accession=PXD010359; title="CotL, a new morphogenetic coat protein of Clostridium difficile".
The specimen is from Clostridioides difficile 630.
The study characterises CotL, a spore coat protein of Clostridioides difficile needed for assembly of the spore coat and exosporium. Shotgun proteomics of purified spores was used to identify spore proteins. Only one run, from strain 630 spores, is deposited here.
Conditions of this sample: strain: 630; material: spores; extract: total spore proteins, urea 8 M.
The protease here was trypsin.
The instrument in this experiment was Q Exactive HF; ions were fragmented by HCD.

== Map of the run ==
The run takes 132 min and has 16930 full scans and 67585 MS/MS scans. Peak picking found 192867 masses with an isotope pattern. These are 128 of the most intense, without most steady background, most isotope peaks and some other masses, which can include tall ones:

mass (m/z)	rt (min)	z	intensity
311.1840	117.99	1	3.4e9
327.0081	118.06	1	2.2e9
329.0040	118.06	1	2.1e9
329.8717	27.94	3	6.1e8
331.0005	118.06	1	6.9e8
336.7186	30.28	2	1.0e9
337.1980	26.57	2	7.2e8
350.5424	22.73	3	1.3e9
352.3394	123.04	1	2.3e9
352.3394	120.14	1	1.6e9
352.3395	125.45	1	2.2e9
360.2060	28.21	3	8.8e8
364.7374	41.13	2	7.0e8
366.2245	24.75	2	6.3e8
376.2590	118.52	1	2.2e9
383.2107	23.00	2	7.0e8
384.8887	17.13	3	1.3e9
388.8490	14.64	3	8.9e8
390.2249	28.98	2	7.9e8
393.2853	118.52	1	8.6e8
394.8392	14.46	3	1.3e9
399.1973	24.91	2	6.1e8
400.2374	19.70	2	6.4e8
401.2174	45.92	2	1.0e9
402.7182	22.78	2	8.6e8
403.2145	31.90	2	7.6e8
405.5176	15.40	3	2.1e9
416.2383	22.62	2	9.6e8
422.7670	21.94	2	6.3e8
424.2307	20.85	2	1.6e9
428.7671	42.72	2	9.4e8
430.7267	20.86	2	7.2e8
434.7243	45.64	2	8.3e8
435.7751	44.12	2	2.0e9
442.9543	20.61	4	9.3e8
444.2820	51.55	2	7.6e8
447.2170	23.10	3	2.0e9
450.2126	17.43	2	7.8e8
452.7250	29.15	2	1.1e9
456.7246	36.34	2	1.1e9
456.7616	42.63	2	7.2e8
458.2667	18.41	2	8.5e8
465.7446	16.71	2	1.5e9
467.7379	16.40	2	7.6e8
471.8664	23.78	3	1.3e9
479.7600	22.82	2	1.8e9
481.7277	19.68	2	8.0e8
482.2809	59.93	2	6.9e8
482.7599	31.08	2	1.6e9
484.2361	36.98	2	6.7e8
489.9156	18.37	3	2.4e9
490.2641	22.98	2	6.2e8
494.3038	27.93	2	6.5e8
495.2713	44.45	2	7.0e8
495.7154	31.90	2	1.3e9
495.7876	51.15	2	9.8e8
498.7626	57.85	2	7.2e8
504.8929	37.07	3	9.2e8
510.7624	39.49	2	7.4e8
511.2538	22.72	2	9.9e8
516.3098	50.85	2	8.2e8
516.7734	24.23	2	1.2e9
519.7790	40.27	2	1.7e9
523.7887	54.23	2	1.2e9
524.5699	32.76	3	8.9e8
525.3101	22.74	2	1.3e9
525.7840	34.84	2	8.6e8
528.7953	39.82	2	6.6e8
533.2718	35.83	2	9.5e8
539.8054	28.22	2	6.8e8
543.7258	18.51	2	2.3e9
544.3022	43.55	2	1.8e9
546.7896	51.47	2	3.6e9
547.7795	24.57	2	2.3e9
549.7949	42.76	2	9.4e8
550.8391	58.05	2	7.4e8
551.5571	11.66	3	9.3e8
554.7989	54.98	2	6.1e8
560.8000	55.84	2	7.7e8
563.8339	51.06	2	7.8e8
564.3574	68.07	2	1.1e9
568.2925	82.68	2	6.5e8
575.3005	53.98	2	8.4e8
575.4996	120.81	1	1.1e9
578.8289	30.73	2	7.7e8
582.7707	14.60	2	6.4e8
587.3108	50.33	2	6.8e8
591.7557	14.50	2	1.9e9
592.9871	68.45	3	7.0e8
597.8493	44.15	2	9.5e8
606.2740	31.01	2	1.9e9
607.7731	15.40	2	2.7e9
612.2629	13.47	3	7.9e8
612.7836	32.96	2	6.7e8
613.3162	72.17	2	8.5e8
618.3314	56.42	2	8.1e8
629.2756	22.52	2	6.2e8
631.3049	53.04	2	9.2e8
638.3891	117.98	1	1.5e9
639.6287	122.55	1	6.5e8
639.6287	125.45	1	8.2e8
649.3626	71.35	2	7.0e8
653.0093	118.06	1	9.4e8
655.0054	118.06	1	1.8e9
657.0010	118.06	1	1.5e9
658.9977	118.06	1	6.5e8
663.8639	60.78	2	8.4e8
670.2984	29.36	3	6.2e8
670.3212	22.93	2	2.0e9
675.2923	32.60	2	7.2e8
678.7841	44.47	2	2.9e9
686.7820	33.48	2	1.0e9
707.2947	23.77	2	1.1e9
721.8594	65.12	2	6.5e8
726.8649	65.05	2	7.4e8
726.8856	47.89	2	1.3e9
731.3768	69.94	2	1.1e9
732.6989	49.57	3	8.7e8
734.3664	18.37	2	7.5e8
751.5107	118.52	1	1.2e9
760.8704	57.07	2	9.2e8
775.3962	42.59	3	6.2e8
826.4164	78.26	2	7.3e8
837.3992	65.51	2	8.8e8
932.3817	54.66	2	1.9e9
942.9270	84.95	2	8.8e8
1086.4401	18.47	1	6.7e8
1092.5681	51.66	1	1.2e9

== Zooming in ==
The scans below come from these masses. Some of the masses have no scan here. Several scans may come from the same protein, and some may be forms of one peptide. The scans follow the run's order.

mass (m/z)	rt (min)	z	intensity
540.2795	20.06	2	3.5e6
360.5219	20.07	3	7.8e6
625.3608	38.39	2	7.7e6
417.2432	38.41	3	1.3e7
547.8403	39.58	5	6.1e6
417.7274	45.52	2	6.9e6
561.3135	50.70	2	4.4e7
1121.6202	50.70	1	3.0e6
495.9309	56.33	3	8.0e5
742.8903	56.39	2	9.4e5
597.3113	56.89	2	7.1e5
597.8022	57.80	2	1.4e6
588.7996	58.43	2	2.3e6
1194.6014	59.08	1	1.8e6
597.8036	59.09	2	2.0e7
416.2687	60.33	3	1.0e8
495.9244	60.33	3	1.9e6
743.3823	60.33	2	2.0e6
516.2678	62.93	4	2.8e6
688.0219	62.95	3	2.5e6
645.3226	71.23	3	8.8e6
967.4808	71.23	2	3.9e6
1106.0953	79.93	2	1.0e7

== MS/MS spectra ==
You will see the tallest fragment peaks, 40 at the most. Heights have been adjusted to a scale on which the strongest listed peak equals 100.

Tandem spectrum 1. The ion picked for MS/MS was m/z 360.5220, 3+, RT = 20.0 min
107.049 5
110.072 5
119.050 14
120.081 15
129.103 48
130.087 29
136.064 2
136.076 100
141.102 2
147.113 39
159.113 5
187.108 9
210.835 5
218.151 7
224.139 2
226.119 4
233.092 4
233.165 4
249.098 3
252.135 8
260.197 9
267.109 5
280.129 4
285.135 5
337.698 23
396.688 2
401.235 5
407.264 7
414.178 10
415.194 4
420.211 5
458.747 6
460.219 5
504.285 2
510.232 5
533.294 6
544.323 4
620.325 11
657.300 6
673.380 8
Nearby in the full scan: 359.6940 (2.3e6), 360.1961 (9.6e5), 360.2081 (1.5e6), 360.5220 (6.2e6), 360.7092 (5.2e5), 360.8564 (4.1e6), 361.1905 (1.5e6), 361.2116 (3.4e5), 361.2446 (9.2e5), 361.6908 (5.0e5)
Likeliest peptide: YDKEHFIK - secure
Interpreted peaks: 147.113 -> y(1) | 260.197 -> y(2) | 407.264 -> y(3) | 544.323 -> y(4) | 673.380 -> y(5) | 401.235 -> y(6)^2+ | 458.747 -> y(7)^2+ | 129.103 -> y(1)-H2O | 130.087 -> y(1)-NH3 | 249.098 -> internal-EH-H2O | 267.109 -> internal-EH | 285.135 -> internal-HF | 414.178 -> internal-EHF | 510.232 -> internal-DKEH | 110.072 -> imm H | 120.081 -> imm F | 136.076 -> imm Y

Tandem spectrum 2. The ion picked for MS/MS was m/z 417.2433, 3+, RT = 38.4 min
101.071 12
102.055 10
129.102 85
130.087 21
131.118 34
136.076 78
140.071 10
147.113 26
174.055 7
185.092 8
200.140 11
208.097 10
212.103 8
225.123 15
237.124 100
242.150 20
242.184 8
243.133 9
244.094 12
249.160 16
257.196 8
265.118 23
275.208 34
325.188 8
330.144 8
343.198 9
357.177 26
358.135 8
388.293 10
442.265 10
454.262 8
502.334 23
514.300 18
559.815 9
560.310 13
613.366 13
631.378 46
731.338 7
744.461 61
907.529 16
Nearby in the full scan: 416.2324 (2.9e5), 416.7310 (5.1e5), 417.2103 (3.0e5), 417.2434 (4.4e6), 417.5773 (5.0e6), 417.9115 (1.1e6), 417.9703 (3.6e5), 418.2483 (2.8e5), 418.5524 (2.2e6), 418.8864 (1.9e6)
Likeliest peptide: IQTYLENIKK - secure
Interpreted peaks: 147.113 -> y(1) | 275.208 -> y(2) | 388.293 -> y(3) | 502.334 -> y(4) | 631.378 -> y(5) | 744.461 -> y(6) | 907.529 -> y(7) | 454.262 -> y(7)^2+ | 242.150 -> b(2) | 343.198 -> b(3) | 129.102 -> y(1)-H2O | 130.087 -> y(1)-NH3 | 257.196 -> y(2)-H2O | 613.366 -> y(5)-H2O | 559.815 -> y(9)-H2O^2+ | 560.310 -> y(9)-NH3^2+ | 225.123 -> b(2)-NH3 | 325.188 -> b(3)-H2O | 237.124 -> internal-TY-CO | 242.184 -> internal-IK | 243.133 -> internal-LE | 244.094 -> internal-EN | 265.118 -> internal-TY | 357.177 -> internal-LEN | 101.071 -> imm Q | 102.055 -> imm E | 136.076 -> imm Y

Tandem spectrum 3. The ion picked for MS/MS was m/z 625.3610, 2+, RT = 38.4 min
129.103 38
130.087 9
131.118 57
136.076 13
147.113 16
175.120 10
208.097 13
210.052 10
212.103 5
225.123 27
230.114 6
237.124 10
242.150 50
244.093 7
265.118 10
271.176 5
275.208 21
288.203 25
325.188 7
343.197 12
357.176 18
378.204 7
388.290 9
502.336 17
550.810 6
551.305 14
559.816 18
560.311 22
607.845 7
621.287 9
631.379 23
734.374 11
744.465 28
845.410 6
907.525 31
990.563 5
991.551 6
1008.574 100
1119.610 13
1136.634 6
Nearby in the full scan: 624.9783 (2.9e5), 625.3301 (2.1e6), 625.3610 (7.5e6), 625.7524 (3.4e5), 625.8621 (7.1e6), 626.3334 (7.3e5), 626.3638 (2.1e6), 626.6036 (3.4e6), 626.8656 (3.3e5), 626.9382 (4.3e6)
The same neutral mass as scan 2, at another charge and at about the same time. The peaks in common include that scan's b(3), y(1), y(2), y(3), y(4), y(5), y(6) and y(7).
Likeliest peptide: IQTYLENIKK - secure
Interpreted peaks: 147.113 -> y(1) | 275.208 -> y(2) | 388.290 -> y(3) | 502.336 -> y(4) | 631.379 -> y(5) | 744.465 -> y(6) | 907.525 -> y(7) | 1008.574 -> y(8) | 1136.634 -> y(9) | 242.150 -> b(2) | 343.197 -> b(3) | 129.103 -> y(1)-H2O | 130.087 -> y(1)-NH3 | 990.563 -> y(8)-H2O | 991.551 -> y(8)-NH3 | 1119.610 -> y(9)-NH3 | 559.816 -> y(9)-H2O^2+ | 560.311 -> y(9)-NH3^2+ | 225.123 -> b(2)-NH3 | 325.188 -> b(3)-H2O | 845.410 -> b(7)-NH3 | 212.103 -> internal-QT-H2O | 230.114 -> internal-QT | 237.124 -> internal-TY-CO | 244.093 -> internal-EN | 265.118 -> internal-TY | 357.176 -> internal-LEN | 378.204 -> internal-TYL | 136.076 -> imm Y

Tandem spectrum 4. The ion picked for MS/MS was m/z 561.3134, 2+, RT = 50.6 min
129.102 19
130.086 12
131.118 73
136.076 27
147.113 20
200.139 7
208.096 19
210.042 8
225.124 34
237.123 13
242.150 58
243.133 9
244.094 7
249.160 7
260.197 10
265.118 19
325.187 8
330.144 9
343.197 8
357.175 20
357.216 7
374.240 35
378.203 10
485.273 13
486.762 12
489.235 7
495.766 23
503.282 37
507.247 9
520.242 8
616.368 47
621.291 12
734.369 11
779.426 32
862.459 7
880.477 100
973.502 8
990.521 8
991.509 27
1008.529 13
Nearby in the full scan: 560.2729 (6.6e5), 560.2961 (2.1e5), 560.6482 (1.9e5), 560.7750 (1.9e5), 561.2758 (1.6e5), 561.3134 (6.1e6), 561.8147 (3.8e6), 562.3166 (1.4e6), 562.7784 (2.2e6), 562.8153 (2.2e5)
Relative to scan 3, the neutral mass is about 128.10 Da lighter. The peaks in common include that scan's b(2), b(3) and y(1). Moved by the same mass: scan 3's y(3) to 260.197 (y(2) here), y(4) to 374.240 (y(3) here), y(5) to 503.282 (y(4) here), y(6) to 616.368 (y(5) here), y(7) to 779.426 (y(6) here).
Likeliest peptide: IQTYLENIK - secure
Interpreted peaks: 147.113 -> y(1) | 260.197 -> y(2) | 374.240 -> y(3) | 503.282 -> y(4) | 616.368 -> y(5) | 779.426 -> y(6) | 880.477 -> y(7) | 1008.529 -> y(8) | 242.150 -> b(2) | 343.197 -> b(3) | 129.102 -> y(1)-H2O | 130.086 -> y(1)-NH3 | 357.216 -> y(3)-NH3 | 485.273 -> y(4)-H2O | 862.459 -> y(7)-H2O | 990.521 -> y(8)-H2O | 991.509 -> y(8)-NH3 | 495.766 -> y(8)-H2O^2+ | 225.124 -> b(2)-NH3 | 325.187 -> b(3)-H2O | 489.235 -> b(4)-NH3 | 237.123 -> internal-TY-CO | 243.133 -> internal-LE | 244.094 -> internal-EN | 265.118 -> internal-TY | 357.175 -> internal-LEN | 378.203 -> internal-TYL | 507.247 -> internal-TYLE | 520.242 -> internal-YLEN | 136.076 -> imm Y

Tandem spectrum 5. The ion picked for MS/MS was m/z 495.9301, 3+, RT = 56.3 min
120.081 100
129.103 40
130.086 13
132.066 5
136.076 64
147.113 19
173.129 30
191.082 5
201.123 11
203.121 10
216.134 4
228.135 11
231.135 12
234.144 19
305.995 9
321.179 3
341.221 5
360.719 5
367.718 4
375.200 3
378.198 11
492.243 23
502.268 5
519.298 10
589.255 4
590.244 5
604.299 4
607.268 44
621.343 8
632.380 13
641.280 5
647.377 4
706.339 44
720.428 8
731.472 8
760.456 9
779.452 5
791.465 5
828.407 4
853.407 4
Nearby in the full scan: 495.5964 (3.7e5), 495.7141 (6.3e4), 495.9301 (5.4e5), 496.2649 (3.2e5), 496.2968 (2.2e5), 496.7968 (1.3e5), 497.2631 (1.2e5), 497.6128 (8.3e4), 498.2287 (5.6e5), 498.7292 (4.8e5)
Likeliest peptide: YKINLFVDNGSSK isolated at M+1 - secure
Interpreted peaks: 147.113 -> y(1) | 234.144 -> y(2) | 321.179 -> y(3) | 378.198 -> y(4) | 492.243 -> y(5) | 607.268 -> y(6) | 706.339 -> y(7) | 853.407 -> y(8) | 519.298 -> b(4) | 632.380 -> b(5) | 779.452 -> b(6) | 129.103 -> y(1)-H2O | 130.086 -> y(1)-NH3 | 216.134 -> y(2)-H2O | 589.255 -> y(6)-H2O | 590.244 -> y(6)-NH3 | 502.268 -> b(4)-NH3 | 228.135 -> internal-IN | 341.221 -> internal-INL | 120.081 -> imm F | 136.076 -> imm Y

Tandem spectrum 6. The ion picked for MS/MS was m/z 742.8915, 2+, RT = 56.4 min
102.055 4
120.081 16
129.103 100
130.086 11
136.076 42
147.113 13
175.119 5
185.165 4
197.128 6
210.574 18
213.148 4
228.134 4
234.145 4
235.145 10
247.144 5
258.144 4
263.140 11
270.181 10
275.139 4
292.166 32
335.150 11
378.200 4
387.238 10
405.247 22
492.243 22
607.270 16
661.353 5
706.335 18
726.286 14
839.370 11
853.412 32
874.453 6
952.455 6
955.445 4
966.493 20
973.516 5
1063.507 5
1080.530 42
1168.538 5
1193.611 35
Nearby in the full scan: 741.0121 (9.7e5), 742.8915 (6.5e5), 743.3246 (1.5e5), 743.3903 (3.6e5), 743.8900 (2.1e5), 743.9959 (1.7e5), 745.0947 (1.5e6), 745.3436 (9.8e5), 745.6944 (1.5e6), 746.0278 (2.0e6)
Likeliest peptide: YKINLFVDNGSSK - secure
Interpreted peaks: 147.113 -> y(1) | 234.145 -> y(2) | 378.200 -> y(4) | 492.243 -> y(5) | 607.270 -> y(6) | 706.335 -> y(7) | 853.412 -> y(8) | 966.493 -> y(9) | 1080.530 -> y(10) | 1193.611 -> y(11) | 661.353 -> y(12)^2+ | 292.166 -> b(2) | 405.247 -> b(3) | 129.103 -> y(1)-H2O | 130.086 -> y(1)-NH3 | 1063.507 -> y(10)-NH3 | 275.139 -> b(2)-NH3 | 387.238 -> b(3)-H2O | 228.134 -> internal-IN | 247.144 -> internal-FV | 120.081 -> imm F | 136.076 -> imm Y
Probably mixed in: GSATSELIFEDC[+57.0215]R [z=2] - 175.119 -> y(1) | 335.150 -> y(2) | 726.286 -> y(5) | 839.370 -> y(6) | 952.455 -> y(7) | 1168.538 -> y(9)

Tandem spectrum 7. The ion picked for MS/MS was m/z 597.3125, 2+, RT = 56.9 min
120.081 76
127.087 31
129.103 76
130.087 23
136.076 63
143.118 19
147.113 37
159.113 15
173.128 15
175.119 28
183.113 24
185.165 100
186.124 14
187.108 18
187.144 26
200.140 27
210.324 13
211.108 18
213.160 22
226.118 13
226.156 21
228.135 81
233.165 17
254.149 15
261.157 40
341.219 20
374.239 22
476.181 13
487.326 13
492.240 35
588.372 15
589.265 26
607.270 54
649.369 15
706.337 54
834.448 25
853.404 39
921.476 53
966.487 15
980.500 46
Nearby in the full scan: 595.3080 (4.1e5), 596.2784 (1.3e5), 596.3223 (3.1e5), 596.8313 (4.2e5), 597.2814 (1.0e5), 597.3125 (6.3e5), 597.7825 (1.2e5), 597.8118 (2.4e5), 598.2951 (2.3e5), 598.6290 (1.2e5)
Against scan 6, this peptide measures about 291.16 Da lighter. The peaks in common include that scan's y(1), y(5), y(6), y(7), y(8) and y(9).
Likeliest peptide: INLFVDNGSSK - secure
Interpreted peaks: 147.113 -> y(1) | 492.240 -> y(5) | 607.270 -> y(6) | 706.337 -> y(7) | 853.404 -> y(8) | 966.487 -> y(9) | 228.135 -> b(2) | 341.219 -> b(3) | 129.103 -> y(1)-H2O | 130.087 -> y(1)-NH3 | 589.265 -> y(6)-H2O | 211.108 -> b(2)-NH3 | 200.140 -> a(2) | 120.081 -> imm F
Probably mixed in: VLDNYTLLNK [z=2] - 213.160 -> b(2) | 261.157 -> y(2) | 374.239 -> y(3) | 487.326 -> y(4) | 588.372 -> y(5) | 980.500 -> y(8)

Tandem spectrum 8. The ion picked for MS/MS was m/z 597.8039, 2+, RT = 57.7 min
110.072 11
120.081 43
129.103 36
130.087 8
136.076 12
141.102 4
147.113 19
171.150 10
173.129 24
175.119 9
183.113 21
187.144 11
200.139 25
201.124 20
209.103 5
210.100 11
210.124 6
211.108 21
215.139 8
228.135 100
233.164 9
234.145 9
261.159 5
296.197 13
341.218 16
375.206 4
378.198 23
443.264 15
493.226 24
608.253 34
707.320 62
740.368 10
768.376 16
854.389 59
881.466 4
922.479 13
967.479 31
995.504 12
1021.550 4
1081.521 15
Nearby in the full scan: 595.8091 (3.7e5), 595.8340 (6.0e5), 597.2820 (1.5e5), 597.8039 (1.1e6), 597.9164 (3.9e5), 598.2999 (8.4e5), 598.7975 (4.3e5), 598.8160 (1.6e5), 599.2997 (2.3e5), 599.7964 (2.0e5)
Against scan 7, this peptide measures about 0.98 Da heavier. Recurring here: that scan's b(2), b(3) and y(1). Shifted by that mass: scan 7's y(5) to 493.226, y(6) to 608.253, y(7) to 707.320, y(8) to 854.389, y(9) to 967.479.
Likeliest peptide: INLFVDN[+0.9840]GSSK - secure
Interpreted peaks: 147.113 -> y(1) | 234.145 -> y(2) | 378.198 -> y(4) | 493.226 -> y(5) | 608.253 -> y(6) | 707.320 -> y(7) | 854.389 -> y(8) | 967.479 -> y(9) | 1081.521 -> y(10) | 228.135 -> b(2) | 341.218 -> b(3) | 129.103 -> y(1)-H2O | 130.087 -> y(1)-NH3 | 210.124 -> b(2)-H2O | 211.108 -> b(2)-NH3 | 200.139 -> a(2) | 233.164 -> internal-LF-CO | 261.159 -> internal-LF | 375.206 -> internal-NLF | 120.081 -> imm F

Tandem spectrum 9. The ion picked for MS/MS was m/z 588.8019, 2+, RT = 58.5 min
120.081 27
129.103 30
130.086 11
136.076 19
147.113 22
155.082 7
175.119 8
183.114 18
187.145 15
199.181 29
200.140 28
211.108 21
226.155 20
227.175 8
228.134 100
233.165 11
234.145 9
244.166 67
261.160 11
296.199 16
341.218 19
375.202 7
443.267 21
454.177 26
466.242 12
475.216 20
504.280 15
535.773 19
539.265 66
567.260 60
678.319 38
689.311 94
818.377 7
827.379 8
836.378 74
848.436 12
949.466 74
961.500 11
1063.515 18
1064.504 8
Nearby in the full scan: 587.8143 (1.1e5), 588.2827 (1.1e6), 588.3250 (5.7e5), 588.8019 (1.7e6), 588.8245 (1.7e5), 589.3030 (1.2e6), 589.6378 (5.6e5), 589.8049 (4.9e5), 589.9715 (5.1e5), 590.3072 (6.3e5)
Likeliest peptide: INLFVDN[-17.0265]GSSK - uncertain
Interpreted peaks: 147.113 -> y(1) | 234.145 -> y(2) | 475.216 -> y(5) | 689.311 -> y(7) | 836.378 -> y(8) | 949.466 -> y(9) | 1063.515 -> y(10) | 228.134 -> b(2) | 341.218 -> b(3) | 129.103 -> y(1)-H2O | 130.086 -> y(1)-NH3 | 818.377 -> y(8)-H2O | 211.108 -> b(2)-NH3 | 200.140 -> a(2) | 233.165 -> internal-LF-CO | 261.160 -> internal-LF | 375.202 -> internal-NLF | 120.081 -> imm F

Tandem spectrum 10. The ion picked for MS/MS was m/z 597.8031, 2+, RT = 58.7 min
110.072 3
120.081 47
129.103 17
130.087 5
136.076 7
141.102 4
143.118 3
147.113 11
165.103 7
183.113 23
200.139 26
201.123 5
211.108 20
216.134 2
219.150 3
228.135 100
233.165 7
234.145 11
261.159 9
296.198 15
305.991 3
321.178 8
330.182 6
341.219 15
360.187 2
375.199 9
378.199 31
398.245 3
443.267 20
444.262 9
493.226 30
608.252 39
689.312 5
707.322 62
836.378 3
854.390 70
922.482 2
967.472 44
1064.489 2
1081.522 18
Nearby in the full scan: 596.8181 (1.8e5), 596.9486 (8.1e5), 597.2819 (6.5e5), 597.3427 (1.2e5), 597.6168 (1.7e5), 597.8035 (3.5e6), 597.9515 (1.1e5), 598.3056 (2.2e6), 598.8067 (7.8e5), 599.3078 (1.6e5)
The same precursor as scan 8. The peaks in common include scan 8's y(2), y(4), y(5), y(6), y(7), y(8), y(9) and y(10).
Likeliest peptide: INLFVDN[+0.9840]GSSK - secure
Interpreted peaks: 147.113 -> y(1) | 234.145 -> y(2) | 321.178 -> y(3) | 378.199 -> y(4) | 493.226 -> y(5) | 608.252 -> y(6) | 707.322 -> y(7) | 854.390 -> y(8) | 967.472 -> y(9) | 1081.522 -> y(10) | 228.135 -> b(2) | 341.219 -> b(3) | 129.103 -> y(1)-H2O | 130.087 -> y(1)-NH3 | 216.134 -> y(2)-H2O | 360.187 -> y(4)-H2O | 689.312 -> y(7)-H2O | 836.378 -> y(8)-H2O | 1064.489 -> y(10)-NH3 | 211.108 -> b(2)-NH3 | 200.139 -> a(2) | 233.165 -> internal-LF-CO | 261.159 -> internal-LF | 120.081 -> imm F

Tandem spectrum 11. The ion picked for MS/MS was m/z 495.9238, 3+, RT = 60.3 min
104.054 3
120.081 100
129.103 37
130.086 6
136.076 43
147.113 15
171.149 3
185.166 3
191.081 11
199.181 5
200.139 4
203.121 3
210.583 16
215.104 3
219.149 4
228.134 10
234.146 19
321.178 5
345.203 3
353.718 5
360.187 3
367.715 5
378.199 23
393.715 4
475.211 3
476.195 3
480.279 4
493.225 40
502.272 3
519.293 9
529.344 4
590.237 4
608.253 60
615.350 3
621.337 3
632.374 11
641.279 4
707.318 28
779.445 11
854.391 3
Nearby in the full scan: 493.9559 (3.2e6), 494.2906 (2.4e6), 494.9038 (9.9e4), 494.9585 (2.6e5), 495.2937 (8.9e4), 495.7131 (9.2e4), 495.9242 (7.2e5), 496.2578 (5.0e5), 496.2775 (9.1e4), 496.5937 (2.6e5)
Relative to scan 6, the neutral mass is about 0.98 Da heavier. Recurring here: that scan's y(1), y(2) and y(4). Shifted by that mass: scan 6's y(5) to 493.225, y(6) to 608.253, y(7) to 707.318, y(8) to 854.391.
Likeliest peptide: YKINLFVDN[+0.9840]GSSK - secure
Interpreted peaks: 147.113 -> y(1) | 234.146 -> y(2) | 321.178 -> y(3) | 378.199 -> y(4) | 493.225 -> y(5) | 608.253 -> y(6) | 707.318 -> y(7) | 854.391 -> y(8) | 519.293 -> b(4) | 632.374 -> b(5) | 779.445 -> b(6) | 129.103 -> y(1)-H2O | 130.086 -> y(1)-NH3 | 360.187 -> y(4)-H2O | 475.211 -> y(5)-H2O | 476.195 -> y(5)-NH3 | 590.237 -> y(6)-H2O | 502.272 -> b(4)-NH3 | 615.350 -> b(5)-NH3 | 200.139 -> internal-IN-CO | 215.104 -> internal-VD | 228.134 -> internal-IN | 120.081 -> imm F | 136.076 -> imm Y

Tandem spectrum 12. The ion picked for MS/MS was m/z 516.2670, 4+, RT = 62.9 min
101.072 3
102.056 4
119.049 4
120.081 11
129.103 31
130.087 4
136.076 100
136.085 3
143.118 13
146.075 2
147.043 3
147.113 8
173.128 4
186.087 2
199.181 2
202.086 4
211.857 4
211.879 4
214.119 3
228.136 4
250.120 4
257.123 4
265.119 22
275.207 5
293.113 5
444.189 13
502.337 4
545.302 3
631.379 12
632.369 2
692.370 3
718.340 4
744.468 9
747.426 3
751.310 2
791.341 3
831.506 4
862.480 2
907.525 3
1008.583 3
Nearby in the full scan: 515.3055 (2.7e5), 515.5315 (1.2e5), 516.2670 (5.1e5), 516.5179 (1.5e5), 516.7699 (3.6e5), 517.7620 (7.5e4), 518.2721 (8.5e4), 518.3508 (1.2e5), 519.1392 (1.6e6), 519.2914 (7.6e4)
Against scan 2, the neutral mass is about 812.33 Da heavier. Recurring here: that scan's y(1), y(2), y(4), y(5), y(6) and y(7).
Likeliest peptide: YENYDKIQTYLENIKK - secure
Interpreted peaks: 147.113 -> y(1) | 275.207 -> y(2) | 502.337 -> y(4) | 631.379 -> y(5) | 744.468 -> y(6) | 907.525 -> y(7) | 1008.583 -> y(8) | 293.113 -> b(2) | 129.103 -> y(1)-H2O | 130.087 -> y(1)-NH3 | 265.119 -> a(2) | 228.136 -> internal-NI | 101.072 -> imm Q | 102.056 -> imm E | 136.076 -> imm Y

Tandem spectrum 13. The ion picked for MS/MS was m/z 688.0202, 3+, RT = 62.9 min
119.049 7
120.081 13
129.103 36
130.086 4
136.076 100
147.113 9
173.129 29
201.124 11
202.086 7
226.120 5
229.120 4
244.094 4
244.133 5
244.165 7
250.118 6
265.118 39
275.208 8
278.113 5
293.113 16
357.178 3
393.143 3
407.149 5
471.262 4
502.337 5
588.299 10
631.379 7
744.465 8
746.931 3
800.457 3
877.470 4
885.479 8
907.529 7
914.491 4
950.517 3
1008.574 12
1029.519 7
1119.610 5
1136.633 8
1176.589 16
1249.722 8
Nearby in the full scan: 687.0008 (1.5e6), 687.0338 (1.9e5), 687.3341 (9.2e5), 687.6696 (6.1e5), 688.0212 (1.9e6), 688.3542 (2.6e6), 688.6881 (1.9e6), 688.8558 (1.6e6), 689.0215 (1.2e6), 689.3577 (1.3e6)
The same neutral mass as scan 12, at another charge and at about the same time. Recurring here: scan 12's b(2), y(1), y(2), y(4), y(5), y(6), y(7) and y(8).
Likeliest peptide: YENYDKIQTYLENIKK - secure
Interpreted peaks: 147.113 -> y(1) | 275.208 -> y(2) | 502.337 -> y(4) | 631.379 -> y(5) | 744.465 -> y(6) | 907.529 -> y(7) | 1008.574 -> y(8) | 1136.633 -> y(9) | 1249.722 -> y(10) | 746.931 -> y(12)^2+ | 885.479 -> y(14)^2+ | 293.113 -> b(2) | 129.103 -> y(1)-H2O | 130.086 -> y(1)-NH3 | 1119.610 -> y(9)-NH3 | 265.118 -> a(2) | 244.094 -> internal-EN | 250.118 -> internal-NY-CO | 278.113 -> internal-NY | 357.178 -> internal-LEN | 393.143 -> internal-NYD | 136.076 -> imm Y
Probably mixed in: TVFDNLVSEQPK [z=2] - 201.124 -> b(2) | 244.165 -> y(2) | 588.299 -> y(5) | 800.457 -> y(7) | 914.491 -> y(8) | 1029.519 -> y(9) | 1176.589 -> y(10)

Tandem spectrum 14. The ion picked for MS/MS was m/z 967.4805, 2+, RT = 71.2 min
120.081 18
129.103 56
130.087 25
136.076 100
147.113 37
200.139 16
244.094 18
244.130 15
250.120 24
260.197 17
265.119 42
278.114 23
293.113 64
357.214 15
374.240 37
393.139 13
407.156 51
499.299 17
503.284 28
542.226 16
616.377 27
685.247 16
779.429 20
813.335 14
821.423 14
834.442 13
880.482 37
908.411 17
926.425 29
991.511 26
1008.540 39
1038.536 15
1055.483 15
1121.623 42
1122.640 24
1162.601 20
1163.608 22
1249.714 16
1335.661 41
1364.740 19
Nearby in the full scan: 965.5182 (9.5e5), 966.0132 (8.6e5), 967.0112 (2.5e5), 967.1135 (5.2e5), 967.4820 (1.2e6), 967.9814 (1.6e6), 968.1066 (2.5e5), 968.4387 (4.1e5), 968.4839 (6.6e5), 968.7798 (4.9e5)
Compared with scan 13, the neutral mass is about 128.09 Da lighter. The peaks in common include scan 13's b(2) and y(1). Moved by the same mass: that scan's y(4) to 374.240 (y(3) here), y(5) to 503.284 (y(4) here), y(7) to 779.429 (y(6) here), y(8) to 880.482 (y(7) here), y(9) to 1008.540 (y(8) here).
Likeliest peptide: YENYDKIQTYLENIK - secure
Interpreted peaks: 147.113 -> y(1) | 260.197 -> y(2) | 374.240 -> y(3) | 503.284 -> y(4) | 779.429 -> y(6) | 880.482 -> y(7) | 1008.540 -> y(8) | 1121.623 -> y(9) | 1249.714 -> y(10) | 1364.740 -> y(11) | 821.423 -> y(13)^2+ | 293.113 -> b(2) | 407.156 -> b(3) | 685.247 -> b(5) | 813.335 -> b(6) | 926.425 -> b(7) | 129.103 -> y(1)-H2O | 130.087 -> y(1)-NH3 | 357.214 -> y(3)-NH3 | 991.511 -> y(8)-NH3 | 908.411 -> b(7)-H2O | 265.119 -> a(2) | 244.094 -> internal-EN | 244.130 -> internal-DK | 250.120 -> internal-NY-CO | 278.114 -> internal-NY | 393.139 -> internal-NYD | 136.076 -> imm Y

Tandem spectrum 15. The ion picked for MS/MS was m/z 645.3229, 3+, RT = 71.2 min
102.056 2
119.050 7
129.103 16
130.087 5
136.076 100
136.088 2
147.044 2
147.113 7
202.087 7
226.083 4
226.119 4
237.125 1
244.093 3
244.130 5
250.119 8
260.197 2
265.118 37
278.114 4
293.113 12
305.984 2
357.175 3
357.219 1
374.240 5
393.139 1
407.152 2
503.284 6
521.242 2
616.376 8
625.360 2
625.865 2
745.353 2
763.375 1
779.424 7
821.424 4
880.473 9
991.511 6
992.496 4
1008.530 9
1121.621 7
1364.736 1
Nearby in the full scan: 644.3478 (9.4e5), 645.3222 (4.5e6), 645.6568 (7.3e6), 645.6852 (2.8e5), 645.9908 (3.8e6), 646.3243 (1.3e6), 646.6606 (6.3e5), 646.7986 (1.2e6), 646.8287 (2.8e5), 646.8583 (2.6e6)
The same neutral mass as scan 14, at another charge and at about the same time. Shared peaks include scan 14's y(3), y(4), y(6), y(7), y(8), y(9), y(11) and y(13)^2+.
Likeliest peptide: YENYDKIQTYLENIK - secure
Interpreted peaks: 147.113 -> y(1) | 260.197 -> y(2) | 374.240 -> y(3) | 503.284 -> y(4) | 616.376 -> y(5) | 779.424 -> y(6) | 880.473 -> y(7) | 1008.530 -> y(8) | 1121.621 -> y(9) | 625.360 -> y(10)^2+ | 1364.736 -> y(11) | 821.424 -> y(13)^2+ | 293.113 -> b(2) | 407.152 -> b(3) | 129.103 -> y(1)-H2O | 130.087 -> y(1)-NH3 | 357.219 -> y(3)-NH3 | 991.511 -> y(8)-NH3 | 265.118 -> a(2) | 226.083 -> internal-EN-H2O | 244.093 -> internal-EN | 244.130 -> internal-DK | 250.119 -> internal-NY-CO | 278.114 -> internal-NY | 357.175 -> internal-LEN | 393.139 -> internal-NYD | 102.056 -> imm E | 136.076 -> imm Y | 625.865 -> y(10)^2+ 13C

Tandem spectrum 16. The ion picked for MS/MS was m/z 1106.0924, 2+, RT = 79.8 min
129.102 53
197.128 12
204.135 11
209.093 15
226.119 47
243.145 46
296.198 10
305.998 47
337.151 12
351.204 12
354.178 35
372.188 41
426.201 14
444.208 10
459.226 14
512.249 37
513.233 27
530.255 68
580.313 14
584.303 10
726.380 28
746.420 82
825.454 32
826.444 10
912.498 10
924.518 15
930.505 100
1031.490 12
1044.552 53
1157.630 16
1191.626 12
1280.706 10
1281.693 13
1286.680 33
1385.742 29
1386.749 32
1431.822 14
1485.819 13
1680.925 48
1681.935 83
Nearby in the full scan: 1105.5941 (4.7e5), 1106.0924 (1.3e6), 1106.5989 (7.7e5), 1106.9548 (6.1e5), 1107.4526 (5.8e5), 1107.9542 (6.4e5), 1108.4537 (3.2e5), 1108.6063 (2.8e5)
Likeliest peptide: NKESAPVVVEINPSPANLFGK isolated at M+1 - secure
Interpreted peaks: 204.135 -> y(2) | 351.204 -> y(3) | 746.420 -> y(7) | 930.505 -> y(9) | 1044.552 -> y(10) | 1157.630 -> y(11) | 1286.680 -> y(12) | 1385.742 -> y(13) | 1680.925 -> y(16) | 243.145 -> b(2) | 372.188 -> b(3) | 459.226 -> b(4) | 530.255 -> b(5) | 726.380 -> b(7) | 825.454 -> b(8) | 924.518 -> b(9) | 1280.706 -> b(12) | 129.102 -> y(1)-H2O | 912.498 -> y(9)-H2O | 226.119 -> b(2)-NH3 | 354.178 -> b(3)-H2O | 512.249 -> b(5)-H2O | 513.233 -> b(5)-NH3 | 197.128 -> internal-PV | 296.198 -> internal-PVV | 580.313 -> internal-PSPANL | 1386.749 -> y(13) 13C | 1681.935 -> y(16) 13C

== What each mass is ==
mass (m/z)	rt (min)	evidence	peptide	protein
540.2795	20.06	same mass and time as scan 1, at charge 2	YDKEHFIK	endopeptidase La (Q189A7)
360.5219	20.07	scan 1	YDKEHFIK	endopeptidase La (Q189A7)
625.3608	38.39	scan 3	IQTYLENIKK	endopeptidase La (Q189A7)
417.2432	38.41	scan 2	IQTYLENIKK	endopeptidase La (Q189A7)
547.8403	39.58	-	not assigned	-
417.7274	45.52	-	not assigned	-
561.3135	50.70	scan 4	IQTYLENIK	endopeptidase La (Q189A7)
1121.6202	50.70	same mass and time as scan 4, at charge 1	IQTYLENIK	endopeptidase La (Q189A7)
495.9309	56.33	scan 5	YKINLFVDNGSSK isolated at M+1	endopeptidase La (Q189A7)
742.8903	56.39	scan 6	YKINLFVDNGSSK	endopeptidase La (Q189A7)
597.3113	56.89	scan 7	INLFVDNGSSK	endopeptidase La (Q189A7)
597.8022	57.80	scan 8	INLFVDN[+0.9840]GSSK	endopeptidase La (Q189A7)
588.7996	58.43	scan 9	INLFVDN[-17.0265]GSSK (only a guess)	endopeptidase La (Q189A7), if the peptide is right
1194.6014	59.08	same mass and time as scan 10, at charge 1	INLFVDN[+0.9840]GSSK	endopeptidase La (Q189A7)
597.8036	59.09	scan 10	INLFVDN[+0.9840]GSSK	endopeptidase La (Q189A7)
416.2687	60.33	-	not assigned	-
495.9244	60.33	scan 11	YKINLFVDN[+0.9840]GSSK	endopeptidase La (Q189A7)
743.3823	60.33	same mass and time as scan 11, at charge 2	YKINLFVDN[+0.9840]GSSK	endopeptidase La (Q189A7)
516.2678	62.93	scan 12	YENYDKIQTYLENIKK	endopeptidase La (Q189A7)
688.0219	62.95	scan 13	YENYDKIQTYLENIKK	endopeptidase La (Q189A7)
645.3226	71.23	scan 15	YENYDKIQTYLENIK	endopeptidase La (Q189A7)
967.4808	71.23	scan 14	YENYDKIQTYLENIK	endopeptidase La (Q189A7)
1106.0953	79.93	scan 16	NKESAPVVVEINPSPANLFGK isolated at M+1	endopeptidase La (Q189A7)

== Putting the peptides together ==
- Scans 1, 2, 3, 4, 5, 6, 7, 8, 10, 11, 12, 13, 14, 15 and 16: 8 peptides of endopeptidase La (CD630_05640, Q189A7). These scans cover residues 229-244 and 264-305 of its 745 residues. Scan 9 may belong here too.